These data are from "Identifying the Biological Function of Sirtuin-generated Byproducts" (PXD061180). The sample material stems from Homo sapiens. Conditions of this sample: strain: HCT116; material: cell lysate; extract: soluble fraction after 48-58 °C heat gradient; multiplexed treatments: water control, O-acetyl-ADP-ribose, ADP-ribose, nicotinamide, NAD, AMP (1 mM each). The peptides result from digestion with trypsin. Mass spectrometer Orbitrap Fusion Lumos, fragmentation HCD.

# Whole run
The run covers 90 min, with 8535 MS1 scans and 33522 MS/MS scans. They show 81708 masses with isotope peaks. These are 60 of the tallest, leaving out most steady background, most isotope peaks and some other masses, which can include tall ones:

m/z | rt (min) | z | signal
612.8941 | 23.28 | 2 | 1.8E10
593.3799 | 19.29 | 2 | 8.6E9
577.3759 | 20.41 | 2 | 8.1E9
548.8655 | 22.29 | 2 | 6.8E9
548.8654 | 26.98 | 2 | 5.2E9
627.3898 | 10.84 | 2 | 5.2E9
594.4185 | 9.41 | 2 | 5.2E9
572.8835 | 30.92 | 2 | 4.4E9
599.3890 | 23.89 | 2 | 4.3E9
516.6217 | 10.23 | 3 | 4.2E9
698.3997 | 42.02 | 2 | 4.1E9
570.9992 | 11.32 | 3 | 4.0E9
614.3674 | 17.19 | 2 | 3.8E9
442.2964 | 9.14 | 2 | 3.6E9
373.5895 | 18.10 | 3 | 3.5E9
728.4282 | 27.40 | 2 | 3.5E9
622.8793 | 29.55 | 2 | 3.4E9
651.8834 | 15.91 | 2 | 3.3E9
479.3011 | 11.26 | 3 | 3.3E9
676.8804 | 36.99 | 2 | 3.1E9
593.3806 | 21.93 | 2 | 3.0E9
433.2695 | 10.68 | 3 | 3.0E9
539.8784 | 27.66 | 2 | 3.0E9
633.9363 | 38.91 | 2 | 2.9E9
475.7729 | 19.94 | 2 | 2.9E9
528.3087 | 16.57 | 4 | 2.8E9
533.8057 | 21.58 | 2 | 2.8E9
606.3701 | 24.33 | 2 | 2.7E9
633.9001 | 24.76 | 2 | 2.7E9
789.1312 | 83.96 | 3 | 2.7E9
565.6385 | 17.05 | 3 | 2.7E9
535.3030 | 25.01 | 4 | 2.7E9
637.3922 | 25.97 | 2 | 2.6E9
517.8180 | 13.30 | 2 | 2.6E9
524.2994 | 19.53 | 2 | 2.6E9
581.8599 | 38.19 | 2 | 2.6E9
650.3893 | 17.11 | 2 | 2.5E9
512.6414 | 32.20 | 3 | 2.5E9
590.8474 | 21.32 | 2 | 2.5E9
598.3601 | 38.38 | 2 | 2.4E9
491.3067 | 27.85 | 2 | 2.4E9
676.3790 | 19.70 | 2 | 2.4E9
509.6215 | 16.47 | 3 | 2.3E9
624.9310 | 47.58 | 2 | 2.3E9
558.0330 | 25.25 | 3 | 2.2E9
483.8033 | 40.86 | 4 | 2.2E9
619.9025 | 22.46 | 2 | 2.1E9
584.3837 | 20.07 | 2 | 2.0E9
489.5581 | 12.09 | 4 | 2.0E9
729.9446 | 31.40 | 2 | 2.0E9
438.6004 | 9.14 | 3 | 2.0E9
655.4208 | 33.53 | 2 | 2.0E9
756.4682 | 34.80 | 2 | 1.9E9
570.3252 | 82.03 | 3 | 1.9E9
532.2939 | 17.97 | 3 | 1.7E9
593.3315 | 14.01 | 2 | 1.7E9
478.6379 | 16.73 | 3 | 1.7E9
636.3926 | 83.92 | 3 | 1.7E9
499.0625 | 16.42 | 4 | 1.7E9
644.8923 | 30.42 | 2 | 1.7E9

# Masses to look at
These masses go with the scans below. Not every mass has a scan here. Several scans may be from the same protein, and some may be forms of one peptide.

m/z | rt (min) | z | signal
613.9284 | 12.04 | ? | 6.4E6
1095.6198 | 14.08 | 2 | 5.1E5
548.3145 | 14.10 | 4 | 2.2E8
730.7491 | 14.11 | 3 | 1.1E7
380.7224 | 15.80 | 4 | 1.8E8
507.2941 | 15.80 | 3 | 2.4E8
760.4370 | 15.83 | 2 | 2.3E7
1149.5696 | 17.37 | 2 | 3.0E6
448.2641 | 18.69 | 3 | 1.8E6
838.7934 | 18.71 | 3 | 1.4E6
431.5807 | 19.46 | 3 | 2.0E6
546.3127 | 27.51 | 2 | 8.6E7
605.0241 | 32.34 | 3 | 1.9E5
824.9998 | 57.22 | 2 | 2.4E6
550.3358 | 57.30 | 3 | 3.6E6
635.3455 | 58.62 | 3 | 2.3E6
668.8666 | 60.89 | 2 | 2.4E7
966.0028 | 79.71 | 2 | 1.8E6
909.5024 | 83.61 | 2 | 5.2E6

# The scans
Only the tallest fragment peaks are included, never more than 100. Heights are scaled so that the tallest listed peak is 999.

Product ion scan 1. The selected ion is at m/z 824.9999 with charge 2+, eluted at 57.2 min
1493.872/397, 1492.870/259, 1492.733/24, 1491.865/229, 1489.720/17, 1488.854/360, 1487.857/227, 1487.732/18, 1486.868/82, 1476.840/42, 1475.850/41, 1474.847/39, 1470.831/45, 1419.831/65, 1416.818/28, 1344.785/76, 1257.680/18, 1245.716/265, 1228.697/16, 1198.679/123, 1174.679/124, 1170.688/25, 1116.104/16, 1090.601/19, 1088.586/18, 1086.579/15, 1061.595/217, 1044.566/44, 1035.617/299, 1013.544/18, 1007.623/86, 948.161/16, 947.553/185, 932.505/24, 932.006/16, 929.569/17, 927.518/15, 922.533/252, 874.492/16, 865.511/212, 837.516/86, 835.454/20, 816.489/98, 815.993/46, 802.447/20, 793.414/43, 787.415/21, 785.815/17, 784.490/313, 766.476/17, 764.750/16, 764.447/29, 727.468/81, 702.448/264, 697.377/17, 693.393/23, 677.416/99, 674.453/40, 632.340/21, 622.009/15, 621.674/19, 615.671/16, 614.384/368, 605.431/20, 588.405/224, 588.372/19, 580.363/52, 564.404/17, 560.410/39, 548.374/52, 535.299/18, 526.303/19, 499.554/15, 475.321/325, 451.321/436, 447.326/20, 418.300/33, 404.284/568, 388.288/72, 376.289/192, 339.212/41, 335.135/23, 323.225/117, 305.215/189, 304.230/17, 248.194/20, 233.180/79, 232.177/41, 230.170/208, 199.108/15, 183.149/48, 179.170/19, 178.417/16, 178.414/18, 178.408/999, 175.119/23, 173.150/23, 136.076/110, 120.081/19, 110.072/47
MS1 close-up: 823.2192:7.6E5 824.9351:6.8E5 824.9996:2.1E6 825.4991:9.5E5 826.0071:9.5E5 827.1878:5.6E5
What each peak is: y1 451.321, y2 614.384, y3 727.468, y4 784.490, y5 947.553, y6 1061.595, y7 1174.679, y8 1245.716, b1 404.284, b2 475.321, b3 588.405, b4 702.448, b5 865.511, b6 922.533, b7 1035.617, b8 1198.679, y4-H2O 766.476, y6-NH3 1044.566, y8-NH3 1228.697, a1 376.289, a2 447.326, a3 560.410, a4 674.453, a5 837.516, a7 1007.623, a8 1170.688, p-H2O²⁺ 815.993, p-NH3²⁺ 816.489, internal-NYG 335.135, Y immonium 136.076, tag ion 305.215
Match: (tmtpro)-VALNYGIYK(tmtpro)
P(correct): 99%

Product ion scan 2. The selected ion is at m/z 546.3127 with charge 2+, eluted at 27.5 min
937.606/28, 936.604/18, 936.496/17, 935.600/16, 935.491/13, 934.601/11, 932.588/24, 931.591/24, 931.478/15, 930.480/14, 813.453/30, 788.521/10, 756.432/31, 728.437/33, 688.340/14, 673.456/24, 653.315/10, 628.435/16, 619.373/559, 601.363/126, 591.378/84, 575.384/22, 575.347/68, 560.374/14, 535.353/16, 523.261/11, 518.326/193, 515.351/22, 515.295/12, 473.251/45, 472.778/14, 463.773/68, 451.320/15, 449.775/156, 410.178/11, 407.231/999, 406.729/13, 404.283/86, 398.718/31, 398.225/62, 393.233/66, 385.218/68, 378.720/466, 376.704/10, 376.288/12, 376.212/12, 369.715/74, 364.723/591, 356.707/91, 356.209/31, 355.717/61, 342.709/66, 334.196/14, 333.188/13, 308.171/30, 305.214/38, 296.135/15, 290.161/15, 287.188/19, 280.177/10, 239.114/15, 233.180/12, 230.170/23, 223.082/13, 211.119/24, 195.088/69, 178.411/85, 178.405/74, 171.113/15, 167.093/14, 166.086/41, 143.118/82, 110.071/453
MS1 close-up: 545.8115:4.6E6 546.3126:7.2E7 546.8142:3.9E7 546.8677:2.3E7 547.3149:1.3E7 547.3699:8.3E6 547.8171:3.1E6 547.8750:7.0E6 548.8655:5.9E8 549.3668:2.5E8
What each peak is: y1 166.086, y4 473.251, y6 688.340, b1 404.283, b2 518.326, b3 619.373, b4 756.432, b4²⁺ 378.720, b5 813.453, b5²⁺ 407.231, b6²⁺ 463.773, b3-H2O 601.363, b4-H2O²⁺ 369.715, b5-H2O²⁺ 398.225, b5-NH3²⁺ 398.718, a1 376.288, a3 591.378, a4 728.437, internal-GI-CO 143.118, internal-HG-CO 167.093, internal-GI 171.113, internal-HG 195.088, internal-TH-CO 211.119, internal-TH 239.114, internal-THG 296.135, internal-HGI 308.171, internal-NTHG 410.178, H immonium 110.071, tag ion 305.214
Match: (tmtpro)-VNTHGIF
P(correct): 95%

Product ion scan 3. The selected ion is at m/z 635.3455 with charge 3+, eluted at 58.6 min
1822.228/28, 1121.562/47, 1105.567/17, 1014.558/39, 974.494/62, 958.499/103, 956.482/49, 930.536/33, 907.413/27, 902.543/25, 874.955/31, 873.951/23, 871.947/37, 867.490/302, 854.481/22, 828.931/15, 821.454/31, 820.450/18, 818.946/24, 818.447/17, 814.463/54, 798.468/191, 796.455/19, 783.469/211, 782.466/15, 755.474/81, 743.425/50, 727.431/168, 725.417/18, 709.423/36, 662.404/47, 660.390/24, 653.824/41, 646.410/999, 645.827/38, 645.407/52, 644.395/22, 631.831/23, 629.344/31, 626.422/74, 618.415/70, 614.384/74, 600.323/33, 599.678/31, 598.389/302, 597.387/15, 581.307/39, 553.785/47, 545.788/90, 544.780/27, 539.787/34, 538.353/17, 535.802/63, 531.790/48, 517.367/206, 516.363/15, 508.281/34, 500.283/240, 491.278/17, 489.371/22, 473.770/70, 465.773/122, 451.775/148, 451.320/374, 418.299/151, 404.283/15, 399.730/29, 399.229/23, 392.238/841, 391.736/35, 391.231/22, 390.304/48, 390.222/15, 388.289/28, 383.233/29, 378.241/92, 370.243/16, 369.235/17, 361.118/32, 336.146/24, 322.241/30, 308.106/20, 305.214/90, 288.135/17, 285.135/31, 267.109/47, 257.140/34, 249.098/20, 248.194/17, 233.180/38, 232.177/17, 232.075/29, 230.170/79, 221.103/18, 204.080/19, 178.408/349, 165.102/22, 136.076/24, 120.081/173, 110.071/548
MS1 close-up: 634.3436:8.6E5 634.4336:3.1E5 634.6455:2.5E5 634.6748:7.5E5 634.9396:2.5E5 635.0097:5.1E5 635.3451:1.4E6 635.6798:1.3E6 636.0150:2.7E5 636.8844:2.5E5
What each peak is: no ion series assigned
Match: unidentified

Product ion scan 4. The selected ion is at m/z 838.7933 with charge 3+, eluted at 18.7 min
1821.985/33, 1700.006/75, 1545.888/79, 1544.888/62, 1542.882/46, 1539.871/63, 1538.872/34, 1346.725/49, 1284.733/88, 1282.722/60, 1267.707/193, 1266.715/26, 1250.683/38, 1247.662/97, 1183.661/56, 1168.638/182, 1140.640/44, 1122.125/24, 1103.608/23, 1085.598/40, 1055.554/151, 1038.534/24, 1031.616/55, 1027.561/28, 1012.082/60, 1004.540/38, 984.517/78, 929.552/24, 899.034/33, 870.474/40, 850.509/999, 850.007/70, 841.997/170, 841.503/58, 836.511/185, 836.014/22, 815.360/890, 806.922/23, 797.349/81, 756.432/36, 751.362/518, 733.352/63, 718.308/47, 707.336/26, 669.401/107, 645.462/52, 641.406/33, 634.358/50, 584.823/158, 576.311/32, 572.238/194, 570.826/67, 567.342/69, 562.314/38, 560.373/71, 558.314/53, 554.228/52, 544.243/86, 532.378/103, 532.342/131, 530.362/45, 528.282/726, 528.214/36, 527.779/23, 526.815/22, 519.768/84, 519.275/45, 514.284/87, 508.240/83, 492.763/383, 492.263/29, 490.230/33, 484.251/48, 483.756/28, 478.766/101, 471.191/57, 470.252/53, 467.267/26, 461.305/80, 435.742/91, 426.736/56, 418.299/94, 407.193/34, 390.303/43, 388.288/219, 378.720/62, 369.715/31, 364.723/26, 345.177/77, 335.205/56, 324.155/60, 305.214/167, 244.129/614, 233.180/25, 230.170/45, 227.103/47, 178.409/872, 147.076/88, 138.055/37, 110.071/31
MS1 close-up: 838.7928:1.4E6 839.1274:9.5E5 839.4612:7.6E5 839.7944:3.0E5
What each peak is: y1 147.076, y2 244.129, y3 345.177, y6 718.308, y7 815.360, y8 1247.662, y9 1346.725, b1 418.299, b2 532.342, b3 669.401, b3²⁺ 335.205, b4 756.432, b4²⁺ 378.720, b5 870.474, b5²⁺ 435.742, b6 984.517, b6²⁺ 492.763, b7 1055.554, b7²⁺ 528.282, b8 1168.638, b8²⁺ 584.823, b9 1267.707, b9²⁺ 634.358, b10 1700.006, b10²⁺ 850.509, b11²⁺ 899.034, b13²⁺ 1012.082, b14²⁺ 1085.598, y2-NH3 227.103, y7-CH4SO 751.362, y7-H2O 797.349, y8-CH4SO 1183.661, b4-H2O²⁺ 369.715, b5-H2O²⁺ 426.736, b6-H2O²⁺ 483.756, b6-NH3²⁺ 484.251, b7-NH3 1038.534, b7-H2O²⁺ 519.275, b7-NH3²⁺ 519.768, b8-NH3²⁺ 576.311, b9-NH3 1250.683, b10-H2O²⁺ 841.503, b10-NH3²⁺ 841.997, a1 390.303, a3 641.406, a7 1027.561, a8 1140.640, internal-PPE 324.155, internal-PPEM(ox) 471.191, internal-K(tmtpro)P 530.362, internal-VK(tmtpro) 532.378, internal-PPEM(ox)T 572.238, internal-IVK(tmtpro) 645.462, H immonium 110.071, tag ion 305.214
Match: (tmtpro)-INHSNNAIVK(tmtpro)PPEM(ox)TPQ
P(correct): 99%

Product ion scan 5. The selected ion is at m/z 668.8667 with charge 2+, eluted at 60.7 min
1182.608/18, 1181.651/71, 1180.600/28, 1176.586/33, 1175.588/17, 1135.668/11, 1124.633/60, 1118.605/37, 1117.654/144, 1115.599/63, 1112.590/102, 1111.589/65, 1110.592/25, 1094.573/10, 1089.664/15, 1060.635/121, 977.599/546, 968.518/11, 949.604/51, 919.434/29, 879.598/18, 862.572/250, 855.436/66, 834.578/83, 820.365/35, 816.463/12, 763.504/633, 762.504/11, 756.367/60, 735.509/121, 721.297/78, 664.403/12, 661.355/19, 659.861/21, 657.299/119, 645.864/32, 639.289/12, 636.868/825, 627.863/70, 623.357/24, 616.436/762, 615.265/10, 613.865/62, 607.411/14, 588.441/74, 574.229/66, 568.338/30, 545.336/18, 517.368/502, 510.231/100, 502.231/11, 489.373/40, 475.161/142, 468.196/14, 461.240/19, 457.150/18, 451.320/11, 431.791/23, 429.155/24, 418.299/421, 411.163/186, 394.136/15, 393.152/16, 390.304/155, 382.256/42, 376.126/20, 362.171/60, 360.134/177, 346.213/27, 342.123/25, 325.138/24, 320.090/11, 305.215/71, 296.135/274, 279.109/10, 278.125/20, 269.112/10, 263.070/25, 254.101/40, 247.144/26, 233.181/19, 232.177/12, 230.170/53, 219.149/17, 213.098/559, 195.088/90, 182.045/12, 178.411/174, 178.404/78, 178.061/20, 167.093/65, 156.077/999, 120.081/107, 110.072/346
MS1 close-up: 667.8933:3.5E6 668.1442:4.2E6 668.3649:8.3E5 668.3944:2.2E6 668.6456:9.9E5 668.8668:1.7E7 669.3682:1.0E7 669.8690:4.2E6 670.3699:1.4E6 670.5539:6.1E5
What each peak is: y1 156.077, y2 213.098, y3 360.134, y4 475.161, y5 574.229, y6 721.297, y7 820.365, y8 919.434, b1 418.299, b2 517.368, b3 616.436, b4 763.504, b5 862.572, b6 977.599, b7 1124.633, b8 1181.651, y2-H2O 195.088, y3-CH4SO 296.135, y3-H2O 342.123, y4-CH4SO 411.163, y4-H2O 457.150, y5-CH4SO 510.231, y6-CH4SO 657.299, y7-CH4SO 756.367, y8-CH4SO 855.436, b7-CH4SO 1060.635, b8-CH4SO 1117.654, a1 390.304, a2 489.373, a3 588.441, a4 735.509, a5 834.578, a6 949.604, p-CH4SO²⁺ 636.868, p-H2O²⁺ 659.861, internal-VF-CO 219.149, internal-VF 247.144, internal-DM(ox) 263.070, internal-DM(ox)G 320.090, internal-VVF 346.213, internal-FVD 362.171, internal-VFVD 461.240, H immonium 110.072, F immonium 120.081, tag ion 305.215
Match: (tmtpro)-IVVFVDM(ox)GH
P(correct): 99%

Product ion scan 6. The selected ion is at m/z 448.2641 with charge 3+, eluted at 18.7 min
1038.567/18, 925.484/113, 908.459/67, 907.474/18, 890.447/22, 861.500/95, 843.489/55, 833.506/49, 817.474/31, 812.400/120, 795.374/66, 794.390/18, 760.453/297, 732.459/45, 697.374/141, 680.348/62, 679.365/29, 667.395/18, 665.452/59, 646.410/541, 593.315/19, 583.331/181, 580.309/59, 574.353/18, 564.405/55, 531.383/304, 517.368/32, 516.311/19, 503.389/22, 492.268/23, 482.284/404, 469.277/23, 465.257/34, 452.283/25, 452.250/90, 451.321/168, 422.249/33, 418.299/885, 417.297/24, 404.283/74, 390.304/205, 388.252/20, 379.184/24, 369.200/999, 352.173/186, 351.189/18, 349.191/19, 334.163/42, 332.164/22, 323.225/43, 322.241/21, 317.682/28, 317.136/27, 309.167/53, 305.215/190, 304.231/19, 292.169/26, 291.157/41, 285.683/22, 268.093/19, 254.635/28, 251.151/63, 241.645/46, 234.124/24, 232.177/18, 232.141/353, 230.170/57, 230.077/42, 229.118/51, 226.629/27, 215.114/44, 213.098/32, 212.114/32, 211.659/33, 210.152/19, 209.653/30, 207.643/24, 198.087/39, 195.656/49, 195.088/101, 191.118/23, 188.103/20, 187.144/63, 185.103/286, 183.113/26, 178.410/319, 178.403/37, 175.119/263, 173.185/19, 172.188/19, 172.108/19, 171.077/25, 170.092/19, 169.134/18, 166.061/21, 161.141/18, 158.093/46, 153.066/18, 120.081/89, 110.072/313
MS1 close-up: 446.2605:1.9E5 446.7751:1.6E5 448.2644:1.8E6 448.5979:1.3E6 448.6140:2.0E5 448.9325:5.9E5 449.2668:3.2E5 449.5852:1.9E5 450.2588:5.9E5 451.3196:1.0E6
What each peak is: y1 175.119, y2 232.141, y3 369.200, y3²⁺ 185.103, y4 482.284, y4²⁺ 241.645, y5 583.331, y5²⁺ 292.169, y6 697.374, y6²⁺ 349.191, y7 812.400, y8 925.484, y8³⁺ 309.167, b1 418.299, b2 531.383, b3 646.410, b4 760.453, b5 861.500, y1-NH3 158.093, y2-NH3 215.114, y3-H2O 351.189, y3-NH3 352.173, y4-NH3 465.257, y6-H2O 679.365, y6-NH3 680.348, y7-H2O 794.390, y7-NH3 795.374, y8-H2O 907.474, y8-NH3 908.459, b5-H2O 843.489, a1 390.304, a2 503.389, a4 732.459, a5 833.506, internal-HG 195.088, internal-LD 229.118, internal-DN 230.077, internal-IH 251.151, H immonium 110.072, tag ion 305.215
Match: (tmtpro)-ILDNTIHGR
P(correct): 99%

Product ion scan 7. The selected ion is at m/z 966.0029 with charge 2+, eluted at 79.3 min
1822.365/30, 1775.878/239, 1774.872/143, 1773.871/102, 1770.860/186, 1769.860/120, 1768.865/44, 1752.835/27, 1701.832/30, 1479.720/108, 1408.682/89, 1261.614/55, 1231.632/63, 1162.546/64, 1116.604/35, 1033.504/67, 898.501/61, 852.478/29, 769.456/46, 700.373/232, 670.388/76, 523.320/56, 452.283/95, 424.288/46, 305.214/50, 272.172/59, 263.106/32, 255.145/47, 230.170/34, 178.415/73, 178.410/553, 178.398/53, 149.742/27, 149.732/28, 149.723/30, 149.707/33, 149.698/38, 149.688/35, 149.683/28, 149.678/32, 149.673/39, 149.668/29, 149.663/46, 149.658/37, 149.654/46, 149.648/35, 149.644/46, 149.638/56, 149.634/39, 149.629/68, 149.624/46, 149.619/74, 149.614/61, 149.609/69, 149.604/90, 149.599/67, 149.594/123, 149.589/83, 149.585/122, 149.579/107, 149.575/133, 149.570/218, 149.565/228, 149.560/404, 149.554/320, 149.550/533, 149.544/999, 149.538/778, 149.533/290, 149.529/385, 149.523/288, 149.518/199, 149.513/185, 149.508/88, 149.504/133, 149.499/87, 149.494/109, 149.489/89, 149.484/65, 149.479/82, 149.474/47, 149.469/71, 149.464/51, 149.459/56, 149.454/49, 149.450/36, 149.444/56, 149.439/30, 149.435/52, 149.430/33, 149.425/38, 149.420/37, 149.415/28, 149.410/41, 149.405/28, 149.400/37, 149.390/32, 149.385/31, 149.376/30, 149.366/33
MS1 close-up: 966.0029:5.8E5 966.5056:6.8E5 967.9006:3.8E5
What each peak is: y2 272.172, y6 700.373, y9 1033.504, y10 1162.546, y11 1261.614, y12 1408.682, y13 1479.720, b1 452.283, b2 523.320, b3 670.388, b4 769.456, b5 898.501, b7 1116.604, b8 1231.632, y2-NH3 255.145, a1 424.288, tag ion 305.214
Match: (tmtpro)-FAFVEFADQNSVPR
P(correct): 90%

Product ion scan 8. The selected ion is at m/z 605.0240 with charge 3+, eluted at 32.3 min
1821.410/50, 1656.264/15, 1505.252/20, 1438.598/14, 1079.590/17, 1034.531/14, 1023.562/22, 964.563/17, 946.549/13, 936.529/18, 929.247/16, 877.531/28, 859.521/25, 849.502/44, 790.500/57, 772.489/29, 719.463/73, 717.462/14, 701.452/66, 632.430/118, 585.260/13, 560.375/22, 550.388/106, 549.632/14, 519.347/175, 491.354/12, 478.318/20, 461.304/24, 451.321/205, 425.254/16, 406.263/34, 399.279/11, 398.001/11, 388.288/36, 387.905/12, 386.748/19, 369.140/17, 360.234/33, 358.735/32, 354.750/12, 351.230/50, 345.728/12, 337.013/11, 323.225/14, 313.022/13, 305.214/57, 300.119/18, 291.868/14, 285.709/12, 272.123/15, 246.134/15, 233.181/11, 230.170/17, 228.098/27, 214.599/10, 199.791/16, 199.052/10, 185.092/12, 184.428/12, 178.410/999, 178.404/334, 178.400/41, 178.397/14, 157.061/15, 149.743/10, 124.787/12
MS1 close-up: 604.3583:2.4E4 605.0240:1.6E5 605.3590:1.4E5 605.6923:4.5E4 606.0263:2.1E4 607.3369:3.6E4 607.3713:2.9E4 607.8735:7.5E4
What each peak is: y1 451.321, y2 550.388, y5 849.502, y5²⁺ 425.254, y6 936.529, y7 1023.562, b1 406.263, b2 519.347, b3 632.430, b4 719.463, b5 790.500, b6 877.531, b7 964.563, b8 1079.590, y4-H2O²⁺ 358.735, b4-H2O 701.452, b5-H2O 772.489, b6-H2O 859.521, b7-H2O 946.549, a2 491.354, internal-DT(-h2o)T 300.119, tag ion 305.214
Match: (tmtpro)-TLISASSDT(-h2o)TVK(tmtpro)
P(correct): 40%
Competing matches: (tmtpro)-TLISASSDTT(-h2o)VK(tmtpro) - 40%
The doubt is over which residue is modified.

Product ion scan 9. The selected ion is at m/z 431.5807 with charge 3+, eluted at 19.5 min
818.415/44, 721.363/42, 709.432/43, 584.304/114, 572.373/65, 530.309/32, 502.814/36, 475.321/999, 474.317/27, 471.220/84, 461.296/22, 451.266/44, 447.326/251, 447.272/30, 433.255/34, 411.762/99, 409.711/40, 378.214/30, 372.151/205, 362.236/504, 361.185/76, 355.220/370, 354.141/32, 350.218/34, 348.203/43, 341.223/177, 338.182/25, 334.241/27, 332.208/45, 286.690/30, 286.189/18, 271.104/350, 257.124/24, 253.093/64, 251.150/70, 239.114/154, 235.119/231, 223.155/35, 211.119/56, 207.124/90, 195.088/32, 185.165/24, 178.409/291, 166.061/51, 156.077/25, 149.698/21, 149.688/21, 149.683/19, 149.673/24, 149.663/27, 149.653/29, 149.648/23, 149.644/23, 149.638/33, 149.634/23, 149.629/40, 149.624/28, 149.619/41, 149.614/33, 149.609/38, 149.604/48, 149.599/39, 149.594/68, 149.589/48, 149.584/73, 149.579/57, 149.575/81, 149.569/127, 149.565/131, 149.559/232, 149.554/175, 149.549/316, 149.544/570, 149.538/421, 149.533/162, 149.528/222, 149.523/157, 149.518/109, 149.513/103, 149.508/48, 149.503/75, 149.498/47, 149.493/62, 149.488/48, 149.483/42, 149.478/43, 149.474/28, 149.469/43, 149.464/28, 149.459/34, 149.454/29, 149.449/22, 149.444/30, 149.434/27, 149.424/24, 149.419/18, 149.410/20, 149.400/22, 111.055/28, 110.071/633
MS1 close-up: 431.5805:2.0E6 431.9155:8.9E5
What each peak is: y2 271.104, y3 372.151, y4 471.220, y5 584.304, y6 721.363, y6²⁺ 361.185, y7 818.415, y7²⁺ 409.711, b1 362.236, b2 475.321, b3 572.373, b4 709.432, b4²⁺ 355.220, b5²⁺ 411.762, b6²⁺ 461.296, y2-H2O 253.093, y3-H2O 354.141, b7-H2O²⁺ 502.814, a1 334.241, a2 447.326, internal-PH-CO 207.124, internal-TH-CO 211.119, internal-HL-CO 223.155, internal-PH 235.119, internal-TH 239.114, internal-HL 251.150, internal-VTH 338.182, internal-IPH 348.203, internal-HLV 350.218, internal-PHLV 447.272, internal-HLVT 451.266, H immonium 110.071
Match: (tmtpro)-GIPHLVTHD
P(correct): 99%

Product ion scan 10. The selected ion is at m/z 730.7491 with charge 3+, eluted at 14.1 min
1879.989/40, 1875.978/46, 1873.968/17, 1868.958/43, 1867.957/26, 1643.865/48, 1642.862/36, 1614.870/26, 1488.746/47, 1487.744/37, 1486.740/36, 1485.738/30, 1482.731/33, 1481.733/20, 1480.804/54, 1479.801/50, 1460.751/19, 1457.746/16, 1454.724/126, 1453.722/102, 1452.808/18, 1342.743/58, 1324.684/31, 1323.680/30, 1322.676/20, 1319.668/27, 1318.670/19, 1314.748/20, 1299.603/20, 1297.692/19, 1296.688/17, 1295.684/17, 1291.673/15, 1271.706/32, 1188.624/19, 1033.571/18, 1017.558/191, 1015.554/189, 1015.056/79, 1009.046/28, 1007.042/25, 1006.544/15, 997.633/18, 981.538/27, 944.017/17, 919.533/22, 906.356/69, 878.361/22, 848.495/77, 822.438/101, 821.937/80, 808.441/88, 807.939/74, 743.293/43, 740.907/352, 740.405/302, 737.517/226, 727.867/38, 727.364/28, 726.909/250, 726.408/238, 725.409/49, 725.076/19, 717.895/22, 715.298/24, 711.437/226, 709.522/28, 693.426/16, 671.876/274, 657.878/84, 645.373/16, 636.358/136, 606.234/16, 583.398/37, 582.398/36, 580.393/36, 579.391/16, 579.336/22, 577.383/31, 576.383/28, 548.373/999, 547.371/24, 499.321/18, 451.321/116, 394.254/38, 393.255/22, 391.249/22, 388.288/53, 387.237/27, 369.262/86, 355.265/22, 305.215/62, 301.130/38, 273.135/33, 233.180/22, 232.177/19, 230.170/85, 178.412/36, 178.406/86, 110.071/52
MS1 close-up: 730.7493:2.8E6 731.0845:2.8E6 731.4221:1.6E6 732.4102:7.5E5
What each peak is: y1 451.321, y2 548.373, y3 711.437, y4 848.495, y5 919.533, y6 1033.571, y9 1453.722, y9²⁺ 727.364, b1 737.517, b1²⁺ 369.262, b3 997.633, b3²⁺ 499.321, b4²⁺ 579.336, b5 1271.706, b5²⁺ 636.358, b6 1342.743, b6²⁺ 671.876, b7 1479.801, b7²⁺ 740.405, b8 1642.862, b8²⁺ 821.937, y3-H2O 693.426, a1 709.522, a6 1314.748, a8 1614.870, p-NH3³⁺ 725.076, internal-HY-CO 273.135, internal-HY 301.130, internal-PYC(cam)NA 606.234, internal-PYC(cam)NAH 743.293, H immonium 110.071, tag ion 305.215, y9²⁺ 13C 727.867, b7²⁺ 13C 740.907, b8²⁺ 13C 822.438, y9 13C 1454.724, b7 13C 1480.804, b8 13C 1643.865
Match: (tmtpro)-K(tmtpro)PYC(cam)NAHYPK(tmtpro)
P(correct): 99%

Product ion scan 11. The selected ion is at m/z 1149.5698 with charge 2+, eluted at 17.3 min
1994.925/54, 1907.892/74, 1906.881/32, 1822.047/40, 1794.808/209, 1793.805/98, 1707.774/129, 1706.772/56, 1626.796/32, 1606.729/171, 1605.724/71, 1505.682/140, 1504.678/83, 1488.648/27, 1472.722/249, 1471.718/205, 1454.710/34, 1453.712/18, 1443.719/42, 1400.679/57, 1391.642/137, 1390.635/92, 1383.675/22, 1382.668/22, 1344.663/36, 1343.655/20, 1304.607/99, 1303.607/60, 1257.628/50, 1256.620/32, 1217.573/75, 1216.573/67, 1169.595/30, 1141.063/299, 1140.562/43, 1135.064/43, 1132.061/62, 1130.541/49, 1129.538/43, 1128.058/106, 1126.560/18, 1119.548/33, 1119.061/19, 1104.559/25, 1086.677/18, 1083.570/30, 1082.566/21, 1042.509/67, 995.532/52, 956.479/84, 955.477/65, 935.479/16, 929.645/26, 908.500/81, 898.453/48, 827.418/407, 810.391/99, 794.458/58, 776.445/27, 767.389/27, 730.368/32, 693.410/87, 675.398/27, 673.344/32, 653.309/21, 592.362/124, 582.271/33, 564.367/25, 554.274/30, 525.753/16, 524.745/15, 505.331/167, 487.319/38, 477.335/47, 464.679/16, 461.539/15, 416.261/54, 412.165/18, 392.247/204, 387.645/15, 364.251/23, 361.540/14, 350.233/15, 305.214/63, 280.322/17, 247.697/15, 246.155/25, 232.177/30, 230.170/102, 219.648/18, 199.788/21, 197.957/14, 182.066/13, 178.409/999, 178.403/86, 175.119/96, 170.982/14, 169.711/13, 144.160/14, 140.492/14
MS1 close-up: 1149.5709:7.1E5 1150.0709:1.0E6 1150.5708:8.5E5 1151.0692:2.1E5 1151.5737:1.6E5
What each peak is: y1 175.119, y2 246.155, y4 416.261, y6 673.344, y7 730.368, y8 827.418, y9 898.453, y10 955.477, y11 1042.509, y12 1129.538, y13 1216.573, y14 1303.607, y15 1390.635, y16 1504.678, y17 1605.724, y18 1706.772, y19 1793.805, y20 1906.881, b1 392.247, b2 505.331, b3 592.362, b4 693.410, b5 794.458, b6 908.500, b7 995.532, b8 1082.566, b9 1169.595, b10 1256.620, b11 1343.655, b12 1400.679, b13 1471.718, y8-NH3 810.391, b2-H2O 487.319, b4-H2O 675.398, b5-H2O 776.445, b12-H2O 1382.668, b13-H2O 1453.712, a1 364.251, a2 477.335, a3 564.367, a13 1443.719, p-H2O²⁺ 1140.562, p-NH3²⁺ 1141.063, internal-PGPC(cam) 412.165, internal-PGPC(cam)GL 582.271, tag ion 305.214, y12 13C 1130.541, y13 13C 1217.573, b12-H2O 13C 1383.675, y15 13C 1391.642, b13 13C 1472.722, y16 13C 1505.682, y19 13C 1794.808
Match: (tmtpro)-SLSTTNSSSSSGAPGPC(cam)GLAR
P(correct): 99%

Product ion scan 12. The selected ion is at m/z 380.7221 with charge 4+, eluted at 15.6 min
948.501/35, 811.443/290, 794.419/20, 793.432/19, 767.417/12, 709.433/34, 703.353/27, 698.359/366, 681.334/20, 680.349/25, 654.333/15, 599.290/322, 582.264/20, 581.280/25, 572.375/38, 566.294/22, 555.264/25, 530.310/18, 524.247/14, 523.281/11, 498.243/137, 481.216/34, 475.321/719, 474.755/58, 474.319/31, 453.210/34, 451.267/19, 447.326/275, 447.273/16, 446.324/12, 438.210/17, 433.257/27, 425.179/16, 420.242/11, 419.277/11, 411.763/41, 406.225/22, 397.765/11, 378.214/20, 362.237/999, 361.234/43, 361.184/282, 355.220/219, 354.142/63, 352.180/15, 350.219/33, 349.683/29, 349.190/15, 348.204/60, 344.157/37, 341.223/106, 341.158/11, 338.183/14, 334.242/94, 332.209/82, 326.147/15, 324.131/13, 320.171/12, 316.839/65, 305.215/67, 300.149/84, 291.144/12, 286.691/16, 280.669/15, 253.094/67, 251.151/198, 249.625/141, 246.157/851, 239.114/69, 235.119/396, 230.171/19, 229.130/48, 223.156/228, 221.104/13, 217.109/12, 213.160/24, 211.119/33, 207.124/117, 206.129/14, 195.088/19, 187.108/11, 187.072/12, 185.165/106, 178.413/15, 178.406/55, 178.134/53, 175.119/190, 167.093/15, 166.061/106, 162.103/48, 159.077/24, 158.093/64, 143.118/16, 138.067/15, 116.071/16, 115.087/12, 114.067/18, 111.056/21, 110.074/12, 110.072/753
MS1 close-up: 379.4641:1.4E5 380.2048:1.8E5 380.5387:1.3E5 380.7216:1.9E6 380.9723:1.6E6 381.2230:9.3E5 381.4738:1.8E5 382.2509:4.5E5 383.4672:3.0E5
Relative to scan 9, the neutral mass is about 227.14 Da heavier. Shared peaks include scan 9's b1, b2, b3, b4, b4²⁺ and b5²⁺. Shifted by that mass: scan 9's y2 to 498.243 (y4 here), y3 to 599.290 (y5 here), y4 to 698.359 (y6 here), y5 to 811.443 (y7 here), y6 to 948.501 (y8 here).
What each peak is: y1 175.119, y2 246.157, y3 361.184, y4 498.243, y4²⁺ 249.625, y5 599.290, y5²⁺ 300.149, y6 698.359, y6²⁺ 349.683, y7 811.443, y7²⁺ 406.225, y8 948.501, y8²⁺ 474.755, y8³⁺ 316.839, y9²⁺ 523.281, y9³⁺ 349.190, b1 362.237, b2 475.321, b3 572.375, b4 709.433, b4²⁺ 355.220, b5²⁺ 411.763, y1-NH3 158.093, y2-NH3 229.130, y3-NH3 344.157, y4-NH3 481.216, y5-H2O 581.280, y5-NH3 582.264, y5-H2O²⁺ 291.144, y6-H2O 680.349, y6-NH3 681.334, y7-H2O 793.432, y7-NH3 794.419, a1 334.242, a2 447.326, internal-DA-CO 159.077, internal-LV-CO 185.165, internal-DA 187.072, internal-PH-CO 207.124, internal-TH-CO 211.119, internal-LV 213.160, internal-TH-H2O 221.104, internal-HL-CO 223.156, internal-PH 235.119, internal-TH 239.114, internal-HL 251.151, internal-HD 253.094, internal-VTH-H2O 320.171, internal-HDA 324.131, internal-VTH 338.183, internal-IPH 348.204, internal-HLV 350.219, internal-THD 354.142, internal-THDA 425.179, internal-PHLV 447.273, internal-HLVT 451.267, internal-VTHD 453.210, H immonium 110.072, tag ion 305.215
Match: (tmtpro)-GIPHLVTHDAR
P(correct): 99%

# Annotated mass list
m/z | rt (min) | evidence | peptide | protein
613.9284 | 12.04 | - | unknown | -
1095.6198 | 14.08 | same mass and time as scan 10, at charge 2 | (tmtpro)-K(tmtpro)PYC(cam)NAHYPK(tmtpro) | LASP1 (or a close relative)
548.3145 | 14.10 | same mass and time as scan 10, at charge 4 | (tmtpro)-K(tmtpro)PYC(cam)NAHYPK(tmtpro) | LASP1 (or a close relative)
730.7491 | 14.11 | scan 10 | (tmtpro)-K(tmtpro)PYC(cam)NAHYPK(tmtpro) | LASP1 (or a close relative)
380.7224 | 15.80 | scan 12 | (tmtpro)-GIPHLVTHDAR | RPS4X (or a close relative)
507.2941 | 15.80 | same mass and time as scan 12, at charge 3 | (tmtpro)-GIPHLVTHDAR | RPS4X (or a close relative)
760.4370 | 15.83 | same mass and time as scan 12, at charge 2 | (tmtpro)-GIPHLVTHDAR | RPS4X (or a close relative)
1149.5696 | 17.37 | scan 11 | (tmtpro)-SLSTTNSSSSSGAPGPC(cam)GLAR | MRTFA
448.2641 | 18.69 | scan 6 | (tmtpro)-ILDNTIHGR | COPS2
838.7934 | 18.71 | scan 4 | (tmtpro)-INHSNNAIVK(tmtpro)PPEM(ox)TPQ | SREK1
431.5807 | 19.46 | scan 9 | (tmtpro)-GIPHLVTHD | RPS4X (or a close relative)
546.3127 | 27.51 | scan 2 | (tmtpro)-VNTHGIF | HSPH1
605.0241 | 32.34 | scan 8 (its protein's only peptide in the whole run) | (tmtpro)-TLISASSDT(-h2o)TVK(tmtpro) (site uncertain) | WDR48 (rests on one peptide)
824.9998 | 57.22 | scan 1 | (tmtpro)-VALNYGIYK(tmtpro) | HSPH1
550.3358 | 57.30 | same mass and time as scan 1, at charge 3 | (tmtpro)-VALNYGIYK(tmtpro) | HSPH1
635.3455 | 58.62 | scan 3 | unknown | -
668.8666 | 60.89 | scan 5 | (tmtpro)-IVVFVDM(ox)GH | HSPH1
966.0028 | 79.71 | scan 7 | (tmtpro)-FAFVEFADQNSVPR | SREK1
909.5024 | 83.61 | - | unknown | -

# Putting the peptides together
- Scans 1, 2 and 5: 3 peptides of Heat shock protein 105 kDa (HSPH1, Q92598). These scans cover residues 177-185, 197-205 and 484-490 of its 858 residues.
- Scans 4 and 7: 2 peptides of Splicing regulatory glutamine/lysine-rich protein 1 (SREK1, Q8WXA9). These scans cover residues 108-121 and 137-153 of its 508 residues.
- Scans 9 and 12: 2 peptides of Small ribosomal subunit protein eS4, X isoform (RPS4X, P62701). These scans cover residues 135-145 of its 263 residues. Each could also come from a close relative.